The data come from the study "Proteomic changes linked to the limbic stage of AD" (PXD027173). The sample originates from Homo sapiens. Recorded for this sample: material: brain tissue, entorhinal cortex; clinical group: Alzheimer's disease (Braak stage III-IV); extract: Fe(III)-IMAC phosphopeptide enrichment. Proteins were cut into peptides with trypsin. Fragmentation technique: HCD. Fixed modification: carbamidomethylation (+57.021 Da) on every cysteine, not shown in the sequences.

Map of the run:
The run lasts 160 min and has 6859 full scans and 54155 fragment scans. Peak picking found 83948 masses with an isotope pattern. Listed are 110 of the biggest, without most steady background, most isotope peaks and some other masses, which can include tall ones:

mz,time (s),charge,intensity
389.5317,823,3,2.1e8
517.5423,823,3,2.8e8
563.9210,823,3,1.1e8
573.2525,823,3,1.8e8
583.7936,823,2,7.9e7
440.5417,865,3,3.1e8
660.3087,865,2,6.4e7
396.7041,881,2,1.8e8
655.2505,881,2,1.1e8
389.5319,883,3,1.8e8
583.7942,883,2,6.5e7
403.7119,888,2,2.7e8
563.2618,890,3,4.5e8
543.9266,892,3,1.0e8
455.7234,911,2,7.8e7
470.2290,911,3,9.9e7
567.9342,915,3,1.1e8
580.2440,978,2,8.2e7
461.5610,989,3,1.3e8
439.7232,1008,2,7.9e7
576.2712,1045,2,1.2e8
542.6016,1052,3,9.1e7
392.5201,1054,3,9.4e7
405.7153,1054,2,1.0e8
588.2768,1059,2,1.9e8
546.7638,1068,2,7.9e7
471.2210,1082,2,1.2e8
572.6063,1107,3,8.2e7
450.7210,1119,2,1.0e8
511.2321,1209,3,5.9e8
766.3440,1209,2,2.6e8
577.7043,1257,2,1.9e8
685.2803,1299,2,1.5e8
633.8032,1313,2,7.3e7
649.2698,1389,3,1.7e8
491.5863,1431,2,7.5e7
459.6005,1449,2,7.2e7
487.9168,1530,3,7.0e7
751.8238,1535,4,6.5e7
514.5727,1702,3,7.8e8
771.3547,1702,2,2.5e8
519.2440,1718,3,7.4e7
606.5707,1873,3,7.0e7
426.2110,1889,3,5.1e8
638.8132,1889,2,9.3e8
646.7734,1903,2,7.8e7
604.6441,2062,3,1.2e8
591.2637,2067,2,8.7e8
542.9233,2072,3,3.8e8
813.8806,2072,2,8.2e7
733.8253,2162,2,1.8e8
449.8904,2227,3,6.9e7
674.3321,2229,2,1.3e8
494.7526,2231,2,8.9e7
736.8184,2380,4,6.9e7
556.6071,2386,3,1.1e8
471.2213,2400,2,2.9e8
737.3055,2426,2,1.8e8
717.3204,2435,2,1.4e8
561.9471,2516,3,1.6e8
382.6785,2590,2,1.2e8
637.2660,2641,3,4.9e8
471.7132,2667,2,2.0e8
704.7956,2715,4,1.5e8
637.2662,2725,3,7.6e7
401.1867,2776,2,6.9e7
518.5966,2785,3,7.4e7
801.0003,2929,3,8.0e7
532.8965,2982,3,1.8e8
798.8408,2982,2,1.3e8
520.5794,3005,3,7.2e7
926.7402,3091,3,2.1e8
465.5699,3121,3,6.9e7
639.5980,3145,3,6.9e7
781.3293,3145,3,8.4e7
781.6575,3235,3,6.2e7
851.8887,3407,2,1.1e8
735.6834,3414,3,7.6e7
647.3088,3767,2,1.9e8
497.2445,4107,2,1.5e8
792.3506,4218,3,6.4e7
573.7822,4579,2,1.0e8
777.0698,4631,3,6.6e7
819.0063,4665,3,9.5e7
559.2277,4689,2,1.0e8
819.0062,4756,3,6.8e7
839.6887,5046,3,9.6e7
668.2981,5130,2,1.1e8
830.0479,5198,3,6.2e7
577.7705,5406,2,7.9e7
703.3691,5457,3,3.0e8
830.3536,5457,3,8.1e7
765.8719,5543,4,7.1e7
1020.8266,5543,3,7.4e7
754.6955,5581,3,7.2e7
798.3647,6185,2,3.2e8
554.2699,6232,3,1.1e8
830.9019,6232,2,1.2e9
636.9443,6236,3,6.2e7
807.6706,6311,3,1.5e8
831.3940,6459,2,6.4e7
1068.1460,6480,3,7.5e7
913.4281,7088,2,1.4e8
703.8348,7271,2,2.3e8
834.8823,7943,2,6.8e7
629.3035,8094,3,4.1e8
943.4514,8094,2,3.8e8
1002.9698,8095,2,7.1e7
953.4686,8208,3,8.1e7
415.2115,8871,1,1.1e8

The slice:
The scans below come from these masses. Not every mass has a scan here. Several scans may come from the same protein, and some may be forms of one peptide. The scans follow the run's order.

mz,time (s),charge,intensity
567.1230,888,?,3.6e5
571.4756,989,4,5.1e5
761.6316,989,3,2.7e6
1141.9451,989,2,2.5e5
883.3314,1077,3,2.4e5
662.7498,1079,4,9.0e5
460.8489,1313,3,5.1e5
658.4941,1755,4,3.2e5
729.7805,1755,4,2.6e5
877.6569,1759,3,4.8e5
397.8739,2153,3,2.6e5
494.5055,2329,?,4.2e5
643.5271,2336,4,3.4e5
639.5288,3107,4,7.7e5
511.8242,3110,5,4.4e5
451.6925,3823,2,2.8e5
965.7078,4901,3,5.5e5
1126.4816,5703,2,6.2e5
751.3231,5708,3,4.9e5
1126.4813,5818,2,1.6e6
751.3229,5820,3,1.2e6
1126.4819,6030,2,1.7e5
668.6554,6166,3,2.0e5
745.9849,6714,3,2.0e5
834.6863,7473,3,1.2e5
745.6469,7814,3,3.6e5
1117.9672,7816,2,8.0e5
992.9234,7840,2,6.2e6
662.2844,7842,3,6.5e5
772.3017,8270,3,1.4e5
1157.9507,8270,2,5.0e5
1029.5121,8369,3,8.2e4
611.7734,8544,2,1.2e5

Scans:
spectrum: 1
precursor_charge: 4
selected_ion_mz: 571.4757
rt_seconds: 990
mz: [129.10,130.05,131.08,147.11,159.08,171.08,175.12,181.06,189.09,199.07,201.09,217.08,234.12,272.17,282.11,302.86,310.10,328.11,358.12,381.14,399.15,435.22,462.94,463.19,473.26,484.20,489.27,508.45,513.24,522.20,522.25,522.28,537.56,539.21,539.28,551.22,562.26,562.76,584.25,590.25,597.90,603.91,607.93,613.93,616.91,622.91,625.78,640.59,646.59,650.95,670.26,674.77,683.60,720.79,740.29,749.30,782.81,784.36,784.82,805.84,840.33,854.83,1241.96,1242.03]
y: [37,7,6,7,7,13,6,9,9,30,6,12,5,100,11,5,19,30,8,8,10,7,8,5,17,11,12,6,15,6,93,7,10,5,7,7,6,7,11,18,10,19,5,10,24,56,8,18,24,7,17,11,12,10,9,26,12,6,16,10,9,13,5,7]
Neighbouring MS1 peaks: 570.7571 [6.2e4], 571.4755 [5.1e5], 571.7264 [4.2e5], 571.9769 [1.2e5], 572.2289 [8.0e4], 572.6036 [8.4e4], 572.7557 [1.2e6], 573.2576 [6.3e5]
Top hit: ESEAGTGSSEHEDGEREGS[Phospho]PR
Reliability: firm, 99%
From: DmX-like protein 2 (DMXL2, Q8TDJ6)
Peak assignments: 175.12 [y1], 272.17 [y2], 484.20 [y8 2+], 674.77 [y11 2+], 782.81 [y13 2+], 522.20 [y13 3+], 551.22 [y14 3+], 854.83 [y15 2+], 603.91 [y16 3+], 622.91 [y17 3+], 646.59 [y18 3+], 217.08 [b2], 435.22 [y8-H3PO4 2+], 625.78 [y11-H3PO4 2+], 805.84 [y15-H3PO4 2+], 199.07 [b2-H2O], 328.11 [b3-H2O], 399.15 [b4-H2O], 189.09 [a2], 131.08 [GT-CO internal], 159.08 [GT internal], 201.09 [EA internal]

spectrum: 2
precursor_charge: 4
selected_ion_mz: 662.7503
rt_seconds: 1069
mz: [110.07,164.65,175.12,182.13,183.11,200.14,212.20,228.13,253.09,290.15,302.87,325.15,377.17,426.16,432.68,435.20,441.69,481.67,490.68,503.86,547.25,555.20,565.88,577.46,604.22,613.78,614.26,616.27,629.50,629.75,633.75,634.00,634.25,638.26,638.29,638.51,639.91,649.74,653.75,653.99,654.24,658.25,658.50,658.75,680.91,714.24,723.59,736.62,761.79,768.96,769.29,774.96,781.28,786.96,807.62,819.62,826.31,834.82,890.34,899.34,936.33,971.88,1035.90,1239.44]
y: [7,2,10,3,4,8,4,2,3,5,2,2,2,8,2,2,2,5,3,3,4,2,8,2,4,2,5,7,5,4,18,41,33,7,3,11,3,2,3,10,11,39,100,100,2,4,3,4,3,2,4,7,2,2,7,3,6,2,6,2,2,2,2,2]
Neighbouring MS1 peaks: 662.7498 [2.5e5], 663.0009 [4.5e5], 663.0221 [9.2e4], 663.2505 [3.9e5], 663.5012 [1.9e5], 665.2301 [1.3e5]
Top hit: QVDHENDDADREDEEHS[Phospho]QEDR
Reliability: firm, 99%
From: DmX-like protein 2 (DMXL2, Q8TDJ6)
Peak assignments: 175.12 [y1], 290.15 [y2], 547.25 [y4], 714.24 [y5], 426.16 [y6 2+], 490.68 [y7 2+], 555.20 [y8 2+], 503.86 [y11 3+], 565.88 [y13 3+], 604.22 [y14 3+], 723.59 [y17 3+], 769.29 [y18 3+], 807.62 [y19 3+], 228.13 [b2], 834.82 [b14 2+], 899.34 [b15 2+], 786.96 [b19 3+], 616.27 [y5-H3PO4], 377.17 [y6-H3PO4 2+], 441.69 [y7-H3PO4 2+], 481.67 [y7-H2O 2+], 1035.90 [y17-H3PO4 2+], 325.15 [b3-H2O], 936.33 [b8-NH3], 761.79 [b13-NH3 2+], 826.31 [b14-NH3 2+], 890.34 [b15-H2O 2+], 200.14 [a2], 638.26 [parent-H3PO4 4+], 658.25 [parent-H2O 4+], 658.50 [parent-NH3 4+], 253.09 [DH internal], 110.07 [Imm-H], 638.51 [parent-H3PO4 4+ isotope], 658.75 [parent-NH3 4+ isotope]

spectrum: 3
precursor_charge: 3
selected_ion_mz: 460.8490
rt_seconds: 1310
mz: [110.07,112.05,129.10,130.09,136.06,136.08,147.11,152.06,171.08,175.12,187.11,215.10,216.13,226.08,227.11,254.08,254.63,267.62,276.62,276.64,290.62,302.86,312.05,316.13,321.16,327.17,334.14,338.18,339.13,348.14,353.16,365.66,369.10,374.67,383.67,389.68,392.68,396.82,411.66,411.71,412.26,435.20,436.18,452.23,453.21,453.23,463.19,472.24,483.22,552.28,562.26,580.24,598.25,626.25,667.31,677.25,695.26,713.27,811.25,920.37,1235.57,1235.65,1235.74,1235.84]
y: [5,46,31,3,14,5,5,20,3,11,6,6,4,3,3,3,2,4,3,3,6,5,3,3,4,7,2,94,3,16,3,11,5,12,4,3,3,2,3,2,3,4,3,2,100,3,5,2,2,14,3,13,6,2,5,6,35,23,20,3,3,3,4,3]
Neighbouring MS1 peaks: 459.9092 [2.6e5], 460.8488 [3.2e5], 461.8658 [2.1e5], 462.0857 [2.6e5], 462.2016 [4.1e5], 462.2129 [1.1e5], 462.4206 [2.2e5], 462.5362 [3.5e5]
Top hit: ESKSS[Phospho]DDVDYR
Reliability: speculative, 35%
Not ruled out: ESKS[Phospho]SDDVDYR [speculative, 35%]; ES[Phospho]KSSDDVDYR [speculative, 25%]
These differ only in where the modification sits.
From: DmX-like protein 2 (DMXL2, Q8TDJ6)
Peak assignments (top candidate): 175.12 [y1], 338.18 [y2], 453.21 [y3], 227.11 [y3 2+], 552.28 [y4], 276.64 [y4 2+], 667.31 [y5], 626.25 [y10 2+], 321.16 [y2-NH3], 435.20 [y3-H2O], 436.18 [y3-NH3], 327.17 [b3-H2O], 811.25 [b7-H2O], 187.11 [DV-CO internal], 215.10 [DV internal], 216.13 [SK internal], 136.08 [Imm-Y]

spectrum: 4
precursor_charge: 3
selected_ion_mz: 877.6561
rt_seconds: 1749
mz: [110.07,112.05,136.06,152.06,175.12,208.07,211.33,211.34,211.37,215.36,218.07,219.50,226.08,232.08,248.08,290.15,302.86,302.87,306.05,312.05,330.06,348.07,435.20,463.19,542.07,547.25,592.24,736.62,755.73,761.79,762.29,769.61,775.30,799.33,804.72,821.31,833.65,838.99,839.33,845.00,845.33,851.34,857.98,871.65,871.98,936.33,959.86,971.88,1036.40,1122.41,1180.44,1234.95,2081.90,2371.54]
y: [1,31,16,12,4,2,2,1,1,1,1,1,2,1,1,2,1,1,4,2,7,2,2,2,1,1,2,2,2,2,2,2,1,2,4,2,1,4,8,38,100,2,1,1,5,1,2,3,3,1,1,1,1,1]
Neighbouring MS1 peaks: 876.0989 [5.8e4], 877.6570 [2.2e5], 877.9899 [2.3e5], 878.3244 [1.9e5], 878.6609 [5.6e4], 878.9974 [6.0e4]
Against scan 2, this peptide measures about 17.03 Da lighter. Shared peaks include that scan's y1, y2 and y4.
Top hit: [Gln->pyro-Glu]-QVDHENDDADREDEEHS[Phospho]QEDR
Reliability: good, 90%
From: DmX-like protein 2 (DMXL2, Q8TDJ6)
Peak assignments: 175.12 [y1], 290.15 [y2], 547.25 [y4], 463.19 [b4], 592.24 [b5], 821.31 [b7], 936.33 [b8], 761.79 [b13 2+], 799.33 [y13-H3PO4 2+], 435.20 [a4], 845.00 [parent-H3PO4 3+], 871.65 [parent-H2O 3+], 871.98 [parent-NH3 3+], 110.07 [Imm-H], 762.29 [b13 2+ isotope], 845.33 [parent-H3PO4 3+ isotope]

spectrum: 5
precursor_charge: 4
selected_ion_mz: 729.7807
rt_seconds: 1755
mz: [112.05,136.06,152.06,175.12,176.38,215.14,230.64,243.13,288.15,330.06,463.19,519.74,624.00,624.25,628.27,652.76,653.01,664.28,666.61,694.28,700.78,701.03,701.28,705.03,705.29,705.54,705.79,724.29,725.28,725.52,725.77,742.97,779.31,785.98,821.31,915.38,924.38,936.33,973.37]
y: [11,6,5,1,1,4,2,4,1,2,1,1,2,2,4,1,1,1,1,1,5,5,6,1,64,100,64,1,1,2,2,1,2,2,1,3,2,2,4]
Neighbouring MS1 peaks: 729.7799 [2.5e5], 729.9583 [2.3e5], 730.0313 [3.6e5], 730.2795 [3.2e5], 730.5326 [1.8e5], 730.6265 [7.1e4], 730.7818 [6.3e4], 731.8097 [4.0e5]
Against scan 4, the neutral mass is about 285.15 Da heavier. The peaks in common include scan 4's b4, b7, b8 and y1.
Top hit: [Gln->pyro-Glu]-QVDHENDDADREDEEHS[Phospho]QEDRER
Reliability: good, 90%
From: DmX-like protein 2 (DMXL2, Q8TDJ6)
Peak assignments: 175.12 [y1], 230.64 [y3 2+], 288.15 [y4 2+], 463.19 [b4], 821.31 [b7], 936.33 [b8], 519.74 [y8-H3PO4 2+], 705.29 [parent-H3PO4 4+], 725.28 [parent-H2O 4+], 725.52 [parent-NH3 4+], 705.54 [parent-H3PO4 4+ isotope], 705.79 [parent-H3PO4 4+ 2nd isotope], 725.77 [parent-NH3 4+ isotope]

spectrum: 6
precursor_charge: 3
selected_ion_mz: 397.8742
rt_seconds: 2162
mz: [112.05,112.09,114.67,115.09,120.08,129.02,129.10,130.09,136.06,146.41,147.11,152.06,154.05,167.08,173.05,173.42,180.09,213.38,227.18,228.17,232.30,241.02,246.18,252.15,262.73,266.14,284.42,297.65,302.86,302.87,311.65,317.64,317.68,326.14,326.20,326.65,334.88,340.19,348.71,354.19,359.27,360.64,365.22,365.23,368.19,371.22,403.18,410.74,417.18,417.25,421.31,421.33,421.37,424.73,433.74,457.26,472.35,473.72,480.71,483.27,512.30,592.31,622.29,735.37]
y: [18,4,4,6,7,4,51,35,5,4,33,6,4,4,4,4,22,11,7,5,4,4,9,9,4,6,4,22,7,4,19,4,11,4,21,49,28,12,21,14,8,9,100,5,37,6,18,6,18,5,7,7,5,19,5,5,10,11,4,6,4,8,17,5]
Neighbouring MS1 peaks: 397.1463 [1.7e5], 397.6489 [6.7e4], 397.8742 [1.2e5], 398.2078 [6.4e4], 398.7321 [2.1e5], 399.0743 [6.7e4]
Top hit: VRCS[Phospho]HLLVK
Reliability: firm, 99%
From: Peptidyl-prolyl cis-trans isomerase NIMA-interacting 1 (PIN1, Q13526)
Peak assignments: 147.11 [y1], 246.18 [y2], 359.27 [y3], 472.35 [y4], 360.64 [b5 2+], 417.18 [b6 2+], 473.72 [b7 2+], 129.10 [y1-H2O], 130.09 [y1-NH3], 228.17 [y2-H2O], 622.29 [b5-H3PO4], 311.65 [b5-H3PO4 2+], 735.37 [b6-H3PO4], 368.19 [b6-H3PO4 2+], 424.73 [b7-H3PO4 2+], 365.22 [parent-H3PO4 3+], 227.18 [LL internal], 112.09 [Imm-R-NH3]

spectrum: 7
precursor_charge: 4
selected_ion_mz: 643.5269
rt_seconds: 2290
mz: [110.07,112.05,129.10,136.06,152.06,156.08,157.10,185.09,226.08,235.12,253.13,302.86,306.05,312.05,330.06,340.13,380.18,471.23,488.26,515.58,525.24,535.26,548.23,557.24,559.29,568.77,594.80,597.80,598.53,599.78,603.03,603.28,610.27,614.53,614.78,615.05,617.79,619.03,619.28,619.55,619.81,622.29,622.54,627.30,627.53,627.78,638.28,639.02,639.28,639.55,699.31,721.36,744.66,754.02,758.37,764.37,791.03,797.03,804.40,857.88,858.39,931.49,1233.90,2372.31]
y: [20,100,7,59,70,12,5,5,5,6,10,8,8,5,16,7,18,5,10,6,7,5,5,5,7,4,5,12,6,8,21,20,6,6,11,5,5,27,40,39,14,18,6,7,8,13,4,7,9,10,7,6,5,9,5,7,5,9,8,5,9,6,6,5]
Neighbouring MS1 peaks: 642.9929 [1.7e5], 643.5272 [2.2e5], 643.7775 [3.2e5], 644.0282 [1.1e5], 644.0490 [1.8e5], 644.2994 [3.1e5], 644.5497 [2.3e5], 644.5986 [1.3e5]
Top hit: DSHHTLLHQEGM[Oxidation]SVGS[Phospho]PHGSQPH
Reliability: fair, 70%
Not ruled out: DSHHTLLHQEGM[Oxidation]S[Phospho]VGSPHGSQPH [speculative, 15%]
These differ only in where the modification sits.
From: DmX-like protein 2 (DMXL2, Q8TDJ6)
Peak assignments (top candidate): 156.08 [y1], 253.13 [y2], 525.24 [y5], 380.18 [y7 2+], 744.66 [y20 3+], 340.13 [b3], 804.40 [b7], 471.23 [b8 2+], 535.26 [b9 2+], 599.78 [b10 2+], 235.12 [y2-H2O], 638.28 [y13-H3PO4 2+], 857.88 [b16-H3PO4 2+], 619.03 [parent-H3PO4 4+], 627.53 [parent-CH4SO 4+], 639.02 [parent-H2O 4+], 639.28 [parent-NH3 4+], 110.07 [Imm-H], 619.28 [parent-H3PO4 4+ isotope], 627.78 [parent-CH4SO 4+ isotope], 858.39 [b16-H3PO4 2+ isotope]

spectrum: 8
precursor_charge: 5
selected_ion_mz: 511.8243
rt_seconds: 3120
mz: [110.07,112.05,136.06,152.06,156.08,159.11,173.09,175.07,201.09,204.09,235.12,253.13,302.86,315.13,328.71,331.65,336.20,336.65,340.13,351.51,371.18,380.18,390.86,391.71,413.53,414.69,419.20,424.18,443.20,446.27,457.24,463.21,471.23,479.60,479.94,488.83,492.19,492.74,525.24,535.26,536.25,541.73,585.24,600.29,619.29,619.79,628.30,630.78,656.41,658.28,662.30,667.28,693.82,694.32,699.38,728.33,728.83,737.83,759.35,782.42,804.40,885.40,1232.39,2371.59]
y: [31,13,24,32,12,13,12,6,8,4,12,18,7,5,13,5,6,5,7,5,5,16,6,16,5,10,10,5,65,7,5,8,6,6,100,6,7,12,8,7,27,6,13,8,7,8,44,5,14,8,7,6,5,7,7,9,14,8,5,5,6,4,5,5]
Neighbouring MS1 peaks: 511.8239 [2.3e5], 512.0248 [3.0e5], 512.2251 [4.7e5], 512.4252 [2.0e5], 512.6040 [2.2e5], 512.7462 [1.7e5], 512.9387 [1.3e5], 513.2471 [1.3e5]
Top hit: DSHHTLLHQEGMSVGS[Phospho]PHGSQPH
Reliability: firm, 99%
From: DmX-like protein 2 (DMXL2, Q8TDJ6)
Peak assignments: 156.08 [y1], 253.13 [y2], 525.24 [y5], 662.30 [y6], 331.65 [y6 2+], 759.35 [y7], 380.18 [y7 2+], 492.19 [y9 2+], 541.73 [y10 2+], 585.24 [y11 2+], 340.13 [b3], 804.40 [b7], 471.23 [b8 2+], 535.26 [b9 2+], 628.30 [b11 2+], 419.20 [b11 3+], 693.82 [b12 2+], 235.12 [y2-H2O], 371.18 [y7-H2O 2+], 414.69 [y8-H3PO4 2+], 885.40 [y9-H3PO4], 443.20 [y9-H3PO4 2+], 492.74 [y10-H3PO4 2+], 536.25 [y11-H3PO4 2+], 619.29 [b11-H2O 2+], 728.33 [b13-H2O 2+], 175.07 [a2], 315.13 [QEG internal], 463.21 [SHHT internal], 110.07 [Imm-H], 619.79 [b11-H2O 2+ isotope], 694.32 [b12 2+ isotope], 728.83 [b13-H2O 2+ isotope]

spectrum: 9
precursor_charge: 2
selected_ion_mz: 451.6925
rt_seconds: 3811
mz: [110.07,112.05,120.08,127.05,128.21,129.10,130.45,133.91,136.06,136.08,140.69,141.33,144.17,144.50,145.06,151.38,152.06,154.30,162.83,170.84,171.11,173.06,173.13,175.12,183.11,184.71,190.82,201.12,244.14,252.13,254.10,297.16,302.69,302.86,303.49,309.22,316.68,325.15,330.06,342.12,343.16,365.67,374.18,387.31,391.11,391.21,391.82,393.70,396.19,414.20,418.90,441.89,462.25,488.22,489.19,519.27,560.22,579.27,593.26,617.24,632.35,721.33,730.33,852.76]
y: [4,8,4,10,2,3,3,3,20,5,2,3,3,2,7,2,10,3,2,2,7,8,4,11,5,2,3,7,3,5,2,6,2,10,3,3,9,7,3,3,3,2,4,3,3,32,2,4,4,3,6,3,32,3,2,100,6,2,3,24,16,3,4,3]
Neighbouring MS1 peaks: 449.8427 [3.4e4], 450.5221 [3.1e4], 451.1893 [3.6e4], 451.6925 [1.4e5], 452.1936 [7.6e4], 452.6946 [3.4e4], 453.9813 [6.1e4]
Top hit: GDLGAFS[Phospho]R
Reliability: firm, 99%
From: Peptidyl-prolyl cis-trans isomerase NIMA-interacting 1 (PIN1, Q13526)
Peak assignments: 175.12 [y1], 342.12 [y2], 489.19 [y3], 560.22 [y4], 617.24 [y5], 730.33 [y6], 365.67 [y6 2+], 173.06 [b2], 343.16 [b4], 414.20 [b5], 244.14 [y2-H3PO4], 391.21 [y3-H3PO4], 462.25 [y4-H3PO4], 519.27 [y5-H3PO4], 632.35 [y6-H3PO4], 316.68 [y6-H3PO4 2+], 325.15 [b4-H2O], 396.19 [b5-H2O], 145.06 [a2], 171.11 [LG internal], 120.08 [Imm-F]

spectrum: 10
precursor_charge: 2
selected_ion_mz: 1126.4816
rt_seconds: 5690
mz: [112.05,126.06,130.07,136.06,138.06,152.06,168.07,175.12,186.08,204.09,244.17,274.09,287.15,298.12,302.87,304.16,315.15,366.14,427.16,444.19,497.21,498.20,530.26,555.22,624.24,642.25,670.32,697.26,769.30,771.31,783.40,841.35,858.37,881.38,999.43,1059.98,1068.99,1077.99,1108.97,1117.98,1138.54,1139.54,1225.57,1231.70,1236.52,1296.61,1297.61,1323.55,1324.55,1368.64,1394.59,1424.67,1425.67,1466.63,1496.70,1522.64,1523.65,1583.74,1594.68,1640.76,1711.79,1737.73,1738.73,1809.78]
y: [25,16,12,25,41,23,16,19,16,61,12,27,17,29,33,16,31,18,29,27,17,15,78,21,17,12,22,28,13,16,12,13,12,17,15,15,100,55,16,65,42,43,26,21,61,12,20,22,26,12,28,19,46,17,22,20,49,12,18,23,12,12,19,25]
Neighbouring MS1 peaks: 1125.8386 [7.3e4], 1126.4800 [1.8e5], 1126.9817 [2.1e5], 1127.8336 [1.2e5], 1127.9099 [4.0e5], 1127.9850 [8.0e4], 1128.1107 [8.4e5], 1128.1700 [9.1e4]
Top hit: QWEAGSAGAASPEELAS[Phospho]PEER
Reliability: firm, 99%
From: Kelch repeat and BTB domain-containing protein 11 (KBTBD11, O94819)
Peak assignments: 175.12 [y1], 304.16 [y2], 530.26 [y4], 697.26 [y5], 881.38 [y7], 1236.52 [y10], 1323.55 [y11], 1394.59 [y12], 1522.64 [y14], 1737.73 [y17], 315.15 [b2], 444.19 [b3], 858.37 [b9], 670.32 [y6-H3PO4], 783.40 [y7-H3PO4], 1138.54 [y10-H3PO4], 1225.57 [y11-H3PO4], 1296.61 [y12-H3PO4], 1424.67 [y14-H3PO4], 298.12 [b2-NH3], 427.16 [b3-NH3], 497.21 [b4-H2O], 498.20 [b4-NH3], 555.22 [b5-NH3], 642.25 [b6-NH3], 841.35 [b9-NH3], 287.15 [a2], 1117.98 [parent-NH3 2+], 1139.54 [y10-H3PO4 isotope], 1324.55 [y11 isotope], 1738.73 [y17 isotope]

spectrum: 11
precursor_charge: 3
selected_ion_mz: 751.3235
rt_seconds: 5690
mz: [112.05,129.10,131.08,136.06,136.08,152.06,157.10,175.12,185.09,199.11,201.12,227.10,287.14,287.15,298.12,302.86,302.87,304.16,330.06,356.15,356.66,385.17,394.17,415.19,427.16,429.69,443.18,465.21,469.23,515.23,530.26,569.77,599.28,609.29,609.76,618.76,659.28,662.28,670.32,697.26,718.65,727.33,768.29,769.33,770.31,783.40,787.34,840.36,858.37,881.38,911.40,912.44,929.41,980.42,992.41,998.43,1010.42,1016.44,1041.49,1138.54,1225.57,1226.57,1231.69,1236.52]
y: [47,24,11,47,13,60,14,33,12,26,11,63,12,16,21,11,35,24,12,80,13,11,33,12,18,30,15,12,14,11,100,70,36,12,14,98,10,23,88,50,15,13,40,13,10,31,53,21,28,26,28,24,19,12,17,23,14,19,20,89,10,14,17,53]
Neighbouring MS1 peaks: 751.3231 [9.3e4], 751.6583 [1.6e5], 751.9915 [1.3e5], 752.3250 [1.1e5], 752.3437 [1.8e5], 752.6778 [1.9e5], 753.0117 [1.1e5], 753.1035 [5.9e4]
Same neutral mass as scan 10, at another charge and at about the same time. Recurring here: that scan's b9, y1, y2, y4, y5, y7 and y10.
Top hit: QWEAGSAGAASPEELAS[Phospho]PEER
Reliability: firm, 99%
From: Kelch repeat and BTB domain-containing protein 11 (KBTBD11, O94819)
Peak assignments: 175.12 [y1], 304.16 [y2], 530.26 [y4], 697.26 [y5], 768.29 [y6], 881.38 [y7], 1010.42 [y8], 1236.52 [y10], 618.76 [y10 2+], 662.28 [y11 2+], 515.23 [b4], 659.28 [b6], 787.34 [b8], 858.37 [b9], 929.41 [b10], 1016.44 [b11], 287.14 [y2-NH3], 415.19 [y3-H2O], 599.28 [y5-H3PO4], 670.32 [y6-H3PO4], 783.40 [y7-H3PO4], 912.44 [y8-H3PO4], 992.41 [y8-H2O], 1041.49 [y9-H3PO4], 1138.54 [y10-H3PO4], 569.77 [y10-H3PO4 2+], 609.76 [y10-H2O 2+], 1225.57 [y11-H3PO4], 298.12 [b2-NH3], 427.16 [b3-NH3], 769.33 [b8-H2O], 770.31 [b8-NH3], 840.36 [b9-H2O], 911.40 [b10-H2O], 998.43 [b11-H2O], 287.15 [a2], 157.10 [SP-CO internal], 185.09 [SP internal], 199.11 [PE-CO internal], 227.10 [PE internal], 356.15 [PEE internal], 443.18 [SPEE internal], 469.23 [PEEL internal], 1226.57 [y11-H3PO4 isotope]

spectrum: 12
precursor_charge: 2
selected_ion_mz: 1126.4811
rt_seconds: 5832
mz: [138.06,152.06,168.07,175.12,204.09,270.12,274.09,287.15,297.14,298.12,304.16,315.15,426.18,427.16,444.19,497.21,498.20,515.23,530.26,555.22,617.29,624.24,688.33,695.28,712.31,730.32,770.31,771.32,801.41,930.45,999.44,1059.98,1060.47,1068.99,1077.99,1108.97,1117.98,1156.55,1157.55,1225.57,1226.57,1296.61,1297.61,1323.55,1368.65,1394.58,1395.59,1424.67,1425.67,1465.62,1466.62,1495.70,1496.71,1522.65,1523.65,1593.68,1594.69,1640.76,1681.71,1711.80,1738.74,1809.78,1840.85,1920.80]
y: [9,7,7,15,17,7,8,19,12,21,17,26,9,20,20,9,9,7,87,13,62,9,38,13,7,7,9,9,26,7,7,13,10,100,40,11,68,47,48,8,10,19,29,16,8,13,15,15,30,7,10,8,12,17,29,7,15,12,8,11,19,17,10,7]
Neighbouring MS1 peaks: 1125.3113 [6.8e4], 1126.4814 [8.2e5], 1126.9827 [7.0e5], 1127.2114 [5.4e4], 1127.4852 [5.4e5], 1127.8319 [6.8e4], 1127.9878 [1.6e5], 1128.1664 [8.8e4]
The same precursor as scan 10, but 2 min later. A modification may sit on another residue here, which would move the fragments between the two sites. The peaks in common include that scan's b2, b3, y1, y2, y4, y11, y12 and y14.
Top hit: QWEAGSAGAAS[Phospho]PEELASPEER
Reliability: firm, 99%
From: Kelch repeat and BTB domain-containing protein 11 (KBTBD11, O94819)
Peak assignments: 175.12 [y1], 304.16 [y2], 530.26 [y4], 617.29 [y5], 688.33 [y6], 801.41 [y7], 930.45 [y8], 1156.55 [y10], 1323.55 [y11], 1394.58 [y12], 1465.62 [y13], 1522.65 [y14], 1593.68 [y15], 315.15 [b2], 444.19 [b3], 515.23 [b4], 730.32 [b7], 1225.57 [y11-H3PO4], 1296.61 [y12-H3PO4], 1424.67 [y14-H3PO4], 1495.70 [y15-H3PO4], 1920.80 [y19-NH3], 297.14 [b2-H2O], 298.12 [b2-NH3], 426.18 [b3-H2O], 427.16 [b3-NH3], 497.21 [b4-H2O], 498.20 [b4-NH3], 555.22 [b5-NH3], 712.31 [b7-H2O], 770.31 [b8-NH3], 287.15 [a2], 1117.98 [parent-NH3 2+], 1157.55 [y10 isotope], 1226.57 [y11-H3PO4 isotope], 1297.61 [y12-H3PO4 isotope], 1395.59 [y12 isotope], 1466.62 [y13 isotope], 1496.71 [y15-H3PO4 isotope], 1523.65 [y14 isotope]

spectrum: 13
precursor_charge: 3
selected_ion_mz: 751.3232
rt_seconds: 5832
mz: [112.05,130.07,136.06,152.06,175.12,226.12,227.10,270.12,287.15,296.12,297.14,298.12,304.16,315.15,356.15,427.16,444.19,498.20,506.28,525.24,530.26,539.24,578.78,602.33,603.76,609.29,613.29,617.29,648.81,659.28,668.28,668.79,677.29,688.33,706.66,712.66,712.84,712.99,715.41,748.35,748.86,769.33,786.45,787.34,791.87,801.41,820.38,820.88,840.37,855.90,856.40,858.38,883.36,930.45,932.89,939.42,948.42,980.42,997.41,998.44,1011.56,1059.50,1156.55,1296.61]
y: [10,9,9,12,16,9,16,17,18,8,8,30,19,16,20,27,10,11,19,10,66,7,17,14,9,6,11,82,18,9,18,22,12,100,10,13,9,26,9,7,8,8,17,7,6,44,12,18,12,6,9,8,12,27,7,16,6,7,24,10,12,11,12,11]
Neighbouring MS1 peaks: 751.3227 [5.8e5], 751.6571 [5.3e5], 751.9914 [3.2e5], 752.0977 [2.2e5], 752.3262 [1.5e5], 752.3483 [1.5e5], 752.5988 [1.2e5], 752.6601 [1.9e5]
Same neutral mass as scan 12, at another charge and at about the same time. Recurring here: scan 12's y1, y2, y4, y5, y6, y7, y8 and y10.
Top hit: QWEAGSAGAAS[Phospho]PEELASPEER
Reliability: firm, 99%
From: Kelch repeat and BTB domain-containing protein 11 (KBTBD11, O94819)
Peak assignments: 175.12 [y1], 304.16 [y2], 530.26 [y4], 617.29 [y5], 688.33 [y6], 801.41 [y7], 930.45 [y8], 1059.50 [y9], 1156.55 [y10], 578.78 [y10 2+], 315.15 [b2], 444.19 [b3], 659.28 [b6], 787.34 [b8], 858.38 [b9], 613.29 [y11-H3PO4 2+], 1296.61 [y12-H3PO4], 648.81 [y12-H3PO4 2+], 712.84 [y14-H3PO4 2+], 748.35 [y15-H3PO4 2+], 791.87 [y16-H3PO4 2+], 820.38 [y17-H3PO4 2+], 855.90 [y18-H3PO4 2+], 297.14 [b2-H2O], 298.12 [b2-NH3], 427.16 [b3-NH3], 498.20 [b4-NH3], 769.33 [b8-H2O], 840.37 [b9-H2O], 998.44 [b11-H3PO4], 287.15 [a2], 227.10 [PE internal], 356.15 [PEE internal], 748.86 [y15-H3PO4 2+ isotope], 820.88 [y17-H3PO4 2+ isotope], 856.40 [y18-H3PO4 2+ isotope]

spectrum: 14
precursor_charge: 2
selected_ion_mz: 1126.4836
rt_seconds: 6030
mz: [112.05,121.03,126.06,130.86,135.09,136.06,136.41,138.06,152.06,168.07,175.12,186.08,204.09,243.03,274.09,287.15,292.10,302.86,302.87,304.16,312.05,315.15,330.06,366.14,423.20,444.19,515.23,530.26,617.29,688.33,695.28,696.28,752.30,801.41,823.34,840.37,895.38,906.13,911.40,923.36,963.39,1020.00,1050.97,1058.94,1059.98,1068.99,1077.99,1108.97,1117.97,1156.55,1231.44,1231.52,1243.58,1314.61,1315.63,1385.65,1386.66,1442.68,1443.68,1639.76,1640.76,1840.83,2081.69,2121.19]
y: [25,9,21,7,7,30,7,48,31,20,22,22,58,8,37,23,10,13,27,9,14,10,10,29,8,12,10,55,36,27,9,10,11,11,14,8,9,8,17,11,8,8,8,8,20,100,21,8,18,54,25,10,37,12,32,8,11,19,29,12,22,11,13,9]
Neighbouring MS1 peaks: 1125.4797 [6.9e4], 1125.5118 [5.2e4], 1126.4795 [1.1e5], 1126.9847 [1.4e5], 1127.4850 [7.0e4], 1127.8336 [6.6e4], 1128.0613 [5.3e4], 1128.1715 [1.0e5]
The same neutral mass as scan 11, at another charge, but 6 min later. A modification may sit on another residue here, which would move the fragments between the two sites. The peaks in common include scan 11's b4, y1, y2 and y4.
Top hit: QWEAGS[Phospho]AGAASPEELASPEER
Reliability: firm, 99%
From: Kelch repeat and BTB domain-containing protein 11 (KBTBD11, O94819)
Peak assignments: 175.12 [y1], 304.16 [y2], 530.26 [y4], 617.29 [y5], 688.33 [y6], 801.41 [y7], 1156.55 [y10], 1243.58 [y11], 1314.61 [y12], 1385.65 [y13], 1442.68 [y14], 315.15 [b2], 444.19 [b3], 515.23 [b4], 1639.76 [y17-H3PO4], 840.37 [b9-H3PO4], 911.40 [b10-H3PO4], 287.15 [a2], 1117.97 [parent-NH3 2+], 1386.66 [y13 isotope], 1443.68 [y14 isotope], 1640.76 [y17-H3PO4 isotope]

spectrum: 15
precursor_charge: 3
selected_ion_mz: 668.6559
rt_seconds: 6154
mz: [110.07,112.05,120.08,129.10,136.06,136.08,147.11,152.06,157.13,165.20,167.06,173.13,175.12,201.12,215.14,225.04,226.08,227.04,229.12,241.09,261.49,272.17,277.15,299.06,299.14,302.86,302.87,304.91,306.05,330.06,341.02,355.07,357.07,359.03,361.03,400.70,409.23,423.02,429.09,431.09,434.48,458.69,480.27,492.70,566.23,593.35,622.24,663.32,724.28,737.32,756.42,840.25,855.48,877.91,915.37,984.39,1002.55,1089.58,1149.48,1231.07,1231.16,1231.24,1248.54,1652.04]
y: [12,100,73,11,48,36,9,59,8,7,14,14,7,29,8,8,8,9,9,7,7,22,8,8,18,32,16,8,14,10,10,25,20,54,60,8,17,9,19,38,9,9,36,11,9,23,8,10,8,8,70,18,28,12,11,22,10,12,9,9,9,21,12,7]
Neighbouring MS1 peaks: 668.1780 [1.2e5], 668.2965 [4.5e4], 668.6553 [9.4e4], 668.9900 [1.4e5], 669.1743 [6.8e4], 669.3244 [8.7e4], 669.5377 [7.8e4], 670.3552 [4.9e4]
Top hit: RQS[Phospho]STQFSFVYLAHPR
Reliability: tentative, 50%
Not ruled out: RQSS[Phospho]TQFSFVYLAHPR [speculative, 30%]; RQSST[Phospho]QFSFVYLAHPR [speculative, 15%]
These differ only in where the modification sits.
From: DmX-like protein 2 (DMXL2, Q8TDJ6)
Peak assignments (top candidate): 175.12 [y1], 272.17 [y2], 409.23 [y3], 480.27 [y4], 593.35 [y5], 756.42 [y6], 855.48 [y7], 1002.55 [y8], 1089.58 [y9], 915.37 [b7], 1149.48 [b9], 1248.54 [b10], 622.24 [b5-H2O], 984.39 [b8-H2O], 492.70 [b8-H2O 2+], 566.23 [b9-H2O 2+], 110.07 [Imm-H], 120.08 [Imm-F], 136.08 [Imm-Y]

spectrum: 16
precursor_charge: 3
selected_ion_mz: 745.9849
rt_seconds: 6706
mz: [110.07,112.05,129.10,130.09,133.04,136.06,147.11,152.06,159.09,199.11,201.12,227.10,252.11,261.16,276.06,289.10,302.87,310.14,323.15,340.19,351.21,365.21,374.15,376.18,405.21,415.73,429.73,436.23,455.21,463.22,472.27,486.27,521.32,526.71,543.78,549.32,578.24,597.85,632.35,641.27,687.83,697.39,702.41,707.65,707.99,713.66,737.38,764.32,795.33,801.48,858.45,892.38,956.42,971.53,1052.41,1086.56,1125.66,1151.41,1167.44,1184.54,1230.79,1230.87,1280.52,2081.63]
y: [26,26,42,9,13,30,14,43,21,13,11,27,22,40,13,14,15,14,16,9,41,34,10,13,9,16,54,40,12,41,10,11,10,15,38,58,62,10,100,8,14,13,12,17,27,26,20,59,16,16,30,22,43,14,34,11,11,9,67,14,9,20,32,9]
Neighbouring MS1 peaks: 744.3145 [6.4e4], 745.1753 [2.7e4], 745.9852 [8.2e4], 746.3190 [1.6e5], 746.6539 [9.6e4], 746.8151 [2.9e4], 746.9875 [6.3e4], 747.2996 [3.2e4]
Top hit: HNALLT[Phospho]PELDCQWDSDNK
Reliability: firm, 99%
From: DmX-like protein 2 (DMXL2, Q8TDJ6)
Peak assignments: 147.11 [y1], 261.16 [y2], 376.18 [y3], 463.22 [y4], 578.24 [y5], 764.32 [y6], 892.38 [y7], 1052.41 [y8], 526.71 [y8 2+], 1167.44 [y9], 1280.52 [y10], 252.11 [b2], 323.15 [b3], 436.23 [b4], 549.32 [b5], 956.42 [b8], 1184.54 [b10], 129.10 [y1-H2O], 130.09 [y1-NH3], 374.15 [y6-NH3 2+], 795.33 [y13-H3PO4 2+], 632.35 [b6-H3PO4], 365.21 [b7-H3PO4 2+], 858.45 [b8-H3PO4], 429.73 [b8-H3PO4 2+], 971.53 [b9-H3PO4], 486.27 [b9-H3PO4 2+], 1086.56 [b10-H3PO4], 543.78 [b10-H3PO4 2+], 687.83 [b12-H3PO4 2+], 521.32 [a5], 199.11 [PE-CO internal], 227.10 [PE internal], 276.06 [DC internal], 289.10 [CQ internal], 340.19 [PEL internal], 455.21 [PELD internal], 110.07 [Imm-H], 133.04 [Imm-C(cam)], 159.09 [Imm-W]

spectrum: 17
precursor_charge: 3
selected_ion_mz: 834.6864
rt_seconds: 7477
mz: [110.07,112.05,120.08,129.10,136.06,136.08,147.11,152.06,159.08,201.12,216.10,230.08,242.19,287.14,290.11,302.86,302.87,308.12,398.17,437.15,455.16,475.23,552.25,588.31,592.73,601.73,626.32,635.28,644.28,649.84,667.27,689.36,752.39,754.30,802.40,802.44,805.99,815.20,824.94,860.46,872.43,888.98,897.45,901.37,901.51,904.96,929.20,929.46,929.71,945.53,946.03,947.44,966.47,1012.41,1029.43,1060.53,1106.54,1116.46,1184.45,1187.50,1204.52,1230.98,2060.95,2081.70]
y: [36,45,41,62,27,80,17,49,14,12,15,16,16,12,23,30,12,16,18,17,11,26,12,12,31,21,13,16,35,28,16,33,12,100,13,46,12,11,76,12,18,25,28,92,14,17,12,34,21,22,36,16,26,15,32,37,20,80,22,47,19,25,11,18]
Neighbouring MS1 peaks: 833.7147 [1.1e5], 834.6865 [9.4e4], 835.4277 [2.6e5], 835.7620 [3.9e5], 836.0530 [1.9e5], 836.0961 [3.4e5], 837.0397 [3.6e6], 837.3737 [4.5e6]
Top hit: IKS[Phospho]GEEDFESLASQFSDCSSAK
Reliability: firm, 98%
From: Peptidyl-prolyl cis-trans isomerase NIMA-interacting 1 (PIN1, Q13526)
Peak assignments: 147.11 [y1], 552.25 [y5], 667.27 [y6], 754.30 [y7], 901.37 [y8], 1029.43 [y9], 1116.46 [y10], 1187.50 [y11], 242.19 [b2], 601.73 [b10 2+], 129.10 [y1-H2O], 201.12 [y2-NH3], 1012.41 [y9-NH3], 626.32 [b6-H3PO4], 1184.45 [b10-H2O], 592.73 [b10-H2O 2+], 287.14 [ASQ internal], 120.08 [Imm-F]

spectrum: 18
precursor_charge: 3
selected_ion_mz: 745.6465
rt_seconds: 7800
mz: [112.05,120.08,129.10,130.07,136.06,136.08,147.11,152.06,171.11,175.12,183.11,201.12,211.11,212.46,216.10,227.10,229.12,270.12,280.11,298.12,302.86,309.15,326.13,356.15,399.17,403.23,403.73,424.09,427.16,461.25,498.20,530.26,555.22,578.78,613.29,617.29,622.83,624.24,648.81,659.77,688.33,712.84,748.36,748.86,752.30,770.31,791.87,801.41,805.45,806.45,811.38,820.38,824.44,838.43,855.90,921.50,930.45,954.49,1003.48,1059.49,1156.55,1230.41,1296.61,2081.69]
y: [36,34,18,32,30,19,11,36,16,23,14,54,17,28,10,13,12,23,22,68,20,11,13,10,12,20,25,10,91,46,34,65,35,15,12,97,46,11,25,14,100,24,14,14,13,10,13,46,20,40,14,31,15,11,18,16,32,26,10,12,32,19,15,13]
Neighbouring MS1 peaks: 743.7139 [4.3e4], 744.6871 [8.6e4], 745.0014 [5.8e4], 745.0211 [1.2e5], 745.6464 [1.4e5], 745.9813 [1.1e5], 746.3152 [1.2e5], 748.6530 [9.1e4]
Against scan 12, this peptide measures about 17.03 Da lighter. The peaks in common include that scan's y1, y4, y5, y6, y7, y8 and y10. Moved by the same mass: scan 12's b2 to 298.12, b3 to 427.16, b4 to 498.20.
Top hit: [Gln->pyro-Glu]-QWEAGSAGAAS[Phospho]PEELASPEER
Reliability: firm, 99%
From: Kelch repeat and BTB domain-containing protein 11 (KBTBD11, O94819)
Peak assignments: 175.12 [y1], 530.26 [y4], 617.29 [y5], 309.15 [y5 2+], 688.33 [y6], 801.41 [y7], 930.45 [y8], 1059.49 [y9], 1156.55 [y10], 578.78 [y10 2+], 298.12 [b2], 427.16 [b3], 498.20 [b4], 555.22 [b5], 770.31 [b8], 613.29 [y11-H3PO4 2+], 1296.61 [y12-H3PO4], 648.81 [y12-H3PO4 2+], 712.84 [y14-H3PO4 2+], 748.36 [y15-H3PO4 2+], 791.87 [y16-H3PO4 2+], 820.38 [y17-H3PO4 2+], 855.90 [y18-H3PO4 2+], 280.11 [b2-H2O], 624.24 [b6-H2O], 752.30 [b8-H2O], 270.12 [a2], 399.17 [a3], 216.10 [AGS internal], 227.10 [PE internal], 356.15 [PEE internal], 748.86 [y15-H3PO4 2+ isotope]

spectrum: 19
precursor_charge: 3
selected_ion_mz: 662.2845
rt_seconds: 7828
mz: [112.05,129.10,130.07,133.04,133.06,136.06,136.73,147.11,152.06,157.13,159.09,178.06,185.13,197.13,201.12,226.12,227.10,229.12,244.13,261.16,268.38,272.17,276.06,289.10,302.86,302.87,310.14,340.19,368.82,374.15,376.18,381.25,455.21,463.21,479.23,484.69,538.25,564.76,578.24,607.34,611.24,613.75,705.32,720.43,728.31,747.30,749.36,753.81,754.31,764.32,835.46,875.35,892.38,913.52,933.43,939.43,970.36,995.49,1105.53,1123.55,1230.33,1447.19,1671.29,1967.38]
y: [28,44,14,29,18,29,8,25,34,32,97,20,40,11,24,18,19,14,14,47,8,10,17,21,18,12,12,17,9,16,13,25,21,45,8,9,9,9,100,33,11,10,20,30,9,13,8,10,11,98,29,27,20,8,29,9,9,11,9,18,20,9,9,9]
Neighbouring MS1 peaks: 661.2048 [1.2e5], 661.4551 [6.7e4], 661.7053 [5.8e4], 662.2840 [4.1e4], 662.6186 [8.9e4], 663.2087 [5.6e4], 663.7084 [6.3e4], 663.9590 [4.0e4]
Against scan 16, this peptide measures about 251.10 Da lighter. The peaks in common include that scan's y1, y2, y3, y4, y5, y6 and y7. Shifted by that mass: scan 16's b4 to 185.13 (b2 here), b8 to 705.32 (b6 here), b10 to 933.43 (b8 here).
Top hit: ALLT[Phospho]PELDCQWDSDNK
Reliability: firm, 99%
From: DmX-like protein 2 (DMXL2, Q8TDJ6)
Peak assignments: 147.11 [y1], 261.16 [y2], 376.18 [y3], 463.21 [y4], 578.24 [y5], 764.32 [y6], 892.38 [y7], 753.81 [y12 2+], 185.13 [b2], 479.23 [b4], 705.32 [b6], 933.43 [b8], 129.10 [y1-H2O], 244.13 [y2-NH3], 747.30 [y6-NH3], 374.15 [y6-NH3 2+], 875.35 [y7-NH3], 381.25 [b4-H3PO4], 607.34 [b6-H3PO4], 720.43 [b7-H3PO4], 835.46 [b8-H3PO4], 995.49 [b9-H3PO4], 1123.55 [b10-H3PO4], 157.13 [a2], 201.12 [LD-CO internal], 227.10 [PE internal], 229.12 [LD internal], 276.06 [DC internal], 289.10 [CQ internal], 340.19 [PEL internal], 455.21 [PELD internal], 133.04 [Imm-C(cam)], 159.09 [Imm-W], 754.31 [y12 2+ isotope]

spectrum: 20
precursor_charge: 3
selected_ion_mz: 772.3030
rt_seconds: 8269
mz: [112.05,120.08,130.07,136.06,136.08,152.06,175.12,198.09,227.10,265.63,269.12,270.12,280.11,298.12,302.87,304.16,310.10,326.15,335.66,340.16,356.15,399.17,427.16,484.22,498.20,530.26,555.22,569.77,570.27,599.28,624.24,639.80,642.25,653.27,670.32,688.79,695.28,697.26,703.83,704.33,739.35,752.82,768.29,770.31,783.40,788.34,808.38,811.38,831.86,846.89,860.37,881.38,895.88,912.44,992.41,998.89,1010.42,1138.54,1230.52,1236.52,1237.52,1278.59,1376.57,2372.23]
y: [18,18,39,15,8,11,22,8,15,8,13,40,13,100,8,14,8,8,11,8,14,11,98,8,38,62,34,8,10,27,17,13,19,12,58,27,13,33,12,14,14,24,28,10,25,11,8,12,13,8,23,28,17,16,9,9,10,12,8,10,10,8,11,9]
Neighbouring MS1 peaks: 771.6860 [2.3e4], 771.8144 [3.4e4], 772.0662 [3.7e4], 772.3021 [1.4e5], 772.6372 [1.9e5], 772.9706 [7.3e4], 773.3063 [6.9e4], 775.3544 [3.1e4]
Compared with scan 18, this peptide measures about 79.97 Da heavier. Shared peaks include that scan's b2, b3, b4, b5, b8, y1 and y4. Shifted by that mass: scan 18's y5 to 697.26, y6 to 768.29, y7 to 881.38, y8 to 1010.42, y10 to 1236.52.
Top hit: [Gln->pyro-Glu]-QWEAGSAGAAS[Phospho]PEELAS[Phospho]PEER
Reliability: firm, 99%
From: Kelch repeat and BTB domain-containing protein 11 (KBTBD11, O94819)
Peak assignments: 175.12 [y1], 304.16 [y2], 530.26 [y4], 265.63 [y4 2+], 697.26 [y5], 768.29 [y6], 881.38 [y7], 1010.42 [y8], 1236.52 [y10], 298.12 [b2], 427.16 [b3], 498.20 [b4], 555.22 [b5], 642.25 [b6], 770.31 [b8], 599.28 [y5-H3PO4], 670.32 [y6-H3PO4], 335.66 [y6-H3PO4 2+], 783.40 [y7-H3PO4], 912.44 [y8-H3PO4], 992.41 [y8-H2O], 1138.54 [y10-H3PO4], 569.77 [y10-H3PO4 2+], 653.27 [y11-H3PO4 2+], 1376.57 [y12-H3PO4], 688.79 [y12-H3PO4 2+], 752.82 [y14-H3PO4 2+], 788.34 [y15-H3PO4 2+], 831.86 [y16-H3PO4 2+], 860.37 [y17-H3PO4 2+], 895.88 [y18-H3PO4 2+], 280.11 [b2-H2O], 624.24 [b6-H2O], 695.28 [b7-H2O], 270.12 [a2], 399.17 [a3], 227.10 [PE internal], 356.15 [PEE internal], 570.27 [y10-H3PO4 2+ isotope], 1237.52 [y10 isotope]

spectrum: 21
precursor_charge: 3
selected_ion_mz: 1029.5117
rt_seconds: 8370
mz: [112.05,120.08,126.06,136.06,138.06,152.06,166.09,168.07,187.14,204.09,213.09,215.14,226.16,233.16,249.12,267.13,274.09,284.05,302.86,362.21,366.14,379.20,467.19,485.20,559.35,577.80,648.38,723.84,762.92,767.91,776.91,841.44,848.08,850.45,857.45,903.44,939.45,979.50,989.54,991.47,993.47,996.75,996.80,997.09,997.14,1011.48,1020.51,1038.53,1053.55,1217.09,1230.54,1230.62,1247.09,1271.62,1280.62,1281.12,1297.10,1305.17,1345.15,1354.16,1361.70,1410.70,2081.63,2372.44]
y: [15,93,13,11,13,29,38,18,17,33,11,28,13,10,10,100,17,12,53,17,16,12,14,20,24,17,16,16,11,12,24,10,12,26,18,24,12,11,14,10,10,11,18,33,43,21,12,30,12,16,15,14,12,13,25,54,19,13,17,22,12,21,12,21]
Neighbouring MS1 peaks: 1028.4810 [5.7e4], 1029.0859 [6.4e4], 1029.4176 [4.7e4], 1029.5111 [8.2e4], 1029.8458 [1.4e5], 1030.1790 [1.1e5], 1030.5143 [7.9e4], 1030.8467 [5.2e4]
Top hit: no peptide assigned

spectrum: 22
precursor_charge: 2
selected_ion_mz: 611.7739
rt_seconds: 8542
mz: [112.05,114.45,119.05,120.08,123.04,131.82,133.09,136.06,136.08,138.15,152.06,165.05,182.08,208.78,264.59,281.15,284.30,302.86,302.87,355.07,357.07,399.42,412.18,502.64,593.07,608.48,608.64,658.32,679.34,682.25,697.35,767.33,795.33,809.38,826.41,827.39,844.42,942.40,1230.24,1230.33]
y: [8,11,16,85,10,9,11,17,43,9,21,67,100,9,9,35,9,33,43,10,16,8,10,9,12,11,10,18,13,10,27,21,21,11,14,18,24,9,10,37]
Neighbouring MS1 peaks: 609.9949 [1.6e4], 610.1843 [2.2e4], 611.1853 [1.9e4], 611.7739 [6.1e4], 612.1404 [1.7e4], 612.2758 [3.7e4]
Top hit: VSVDS[Phospho]NLFVY
Reliability: tentative, 55%
Not ruled out: VS[Phospho]VDSNLFVY [speculative, 30%]; something else [speculative, 15%]
These differ only in where the modification sits.
From: DmX-like protein 2 (DMXL2, Q8TDJ6)
Peak assignments (top candidate): 182.08 [y1], 281.15 [y2], 682.25 [b6], 795.33 [b7], 942.40 [b8], 697.35 [b7-H3PO4], 844.42 [b8-H3PO4], 767.33 [a7], 120.08 [Imm-F], 136.08 [Imm-Y]

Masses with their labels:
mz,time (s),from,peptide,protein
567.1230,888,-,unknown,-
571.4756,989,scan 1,ESEAGTGSSEHEDGEREGS[Phospho]PR,DMXL2
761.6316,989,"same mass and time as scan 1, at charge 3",ESEAGTGSSEHEDGEREGS[Phospho]PR,DMXL2
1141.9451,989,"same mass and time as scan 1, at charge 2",ESEAGTGSSEHEDGEREGS[Phospho]PR,DMXL2
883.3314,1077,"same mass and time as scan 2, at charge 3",QVDHENDDADREDEEHS[Phospho]QEDR,DMXL2
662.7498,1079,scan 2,QVDHENDDADREDEEHS[Phospho]QEDR,DMXL2
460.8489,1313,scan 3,ESKSS[Phospho]DDVDYR (site uncertain),DMXL2
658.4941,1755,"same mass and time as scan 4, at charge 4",[Gln->pyro-Glu]-QVDHENDDADREDEEHS[Phospho]QEDR,DMXL2
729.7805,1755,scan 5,[Gln->pyro-Glu]-QVDHENDDADREDEEHS[Phospho]QEDRER,DMXL2
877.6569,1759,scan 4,[Gln->pyro-Glu]-QVDHENDDADREDEEHS[Phospho]QEDR,DMXL2
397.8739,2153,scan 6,VRCS[Phospho]HLLVK,PIN1
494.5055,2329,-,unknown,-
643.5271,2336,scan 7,DSHHTLLHQEGM[Oxidation]SVGS[Phospho]PHGSQPH (site uncertain),DMXL2
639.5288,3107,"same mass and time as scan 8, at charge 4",DSHHTLLHQEGMSVGS[Phospho]PHGSQPH,DMXL2
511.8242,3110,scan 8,DSHHTLLHQEGMSVGS[Phospho]PHGSQPH,DMXL2
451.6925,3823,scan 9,GDLGAFS[Phospho]R,PIN1
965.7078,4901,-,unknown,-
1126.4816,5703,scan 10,QWEAGSAGAASPEELAS[Phospho]PEER,KBTBD11
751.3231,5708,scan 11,QWEAGSAGAASPEELAS[Phospho]PEER,KBTBD11
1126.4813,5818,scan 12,QWEAGSAGAAS[Phospho]PEELASPEER,KBTBD11
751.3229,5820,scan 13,QWEAGSAGAAS[Phospho]PEELASPEER,KBTBD11
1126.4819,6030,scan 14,QWEAGS[Phospho]AGAASPEELASPEER,KBTBD11
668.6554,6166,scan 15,RQS[Phospho]STQFSFVYLAHPR (site uncertain),DMXL2
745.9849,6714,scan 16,HNALLT[Phospho]PELDCQWDSDNK,DMXL2
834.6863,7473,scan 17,IKS[Phospho]GEEDFESLASQFSDCSSAK,PIN1
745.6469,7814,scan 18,[Gln->pyro-Glu]-QWEAGSAGAAS[Phospho]PEELASPEER,KBTBD11
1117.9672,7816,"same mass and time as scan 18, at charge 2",[Gln->pyro-Glu]-QWEAGSAGAAS[Phospho]PEELASPEER,KBTBD11
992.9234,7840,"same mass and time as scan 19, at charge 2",ALLT[Phospho]PELDCQWDSDNK,DMXL2
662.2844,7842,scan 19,ALLT[Phospho]PELDCQWDSDNK,DMXL2
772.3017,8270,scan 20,[Gln->pyro-Glu]-QWEAGSAGAAS[Phospho]PEELAS[Phospho]PEER,KBTBD11
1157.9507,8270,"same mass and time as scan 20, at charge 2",[Gln->pyro-Glu]-QWEAGSAGAAS[Phospho]PEELAS[Phospho]PEER,KBTBD11
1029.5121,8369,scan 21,unknown,-
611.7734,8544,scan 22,VSVDS[Phospho]NLFVY (site uncertain),DMXL2

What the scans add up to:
- Scans 1, 2, 3, 4, 5, 7, 8, 15, 16, 19 and 22: 9 peptides of DmX-like protein 2 (DMXL2, Q8TDJ6). These scans cover residues 218-233, 418-440, 455-475, 573-595, 671-688, 1139-1148 and 2708-2718 of its 3036 residues.
- Scans 6, 9 and 17: 3 peptides of Peptidyl-prolyl cis-trans isomerase NIMA-interacting 1 (PIN1, Q13526). These scans cover residues 55-63, 96-117 and 120-127 of its 163 residues.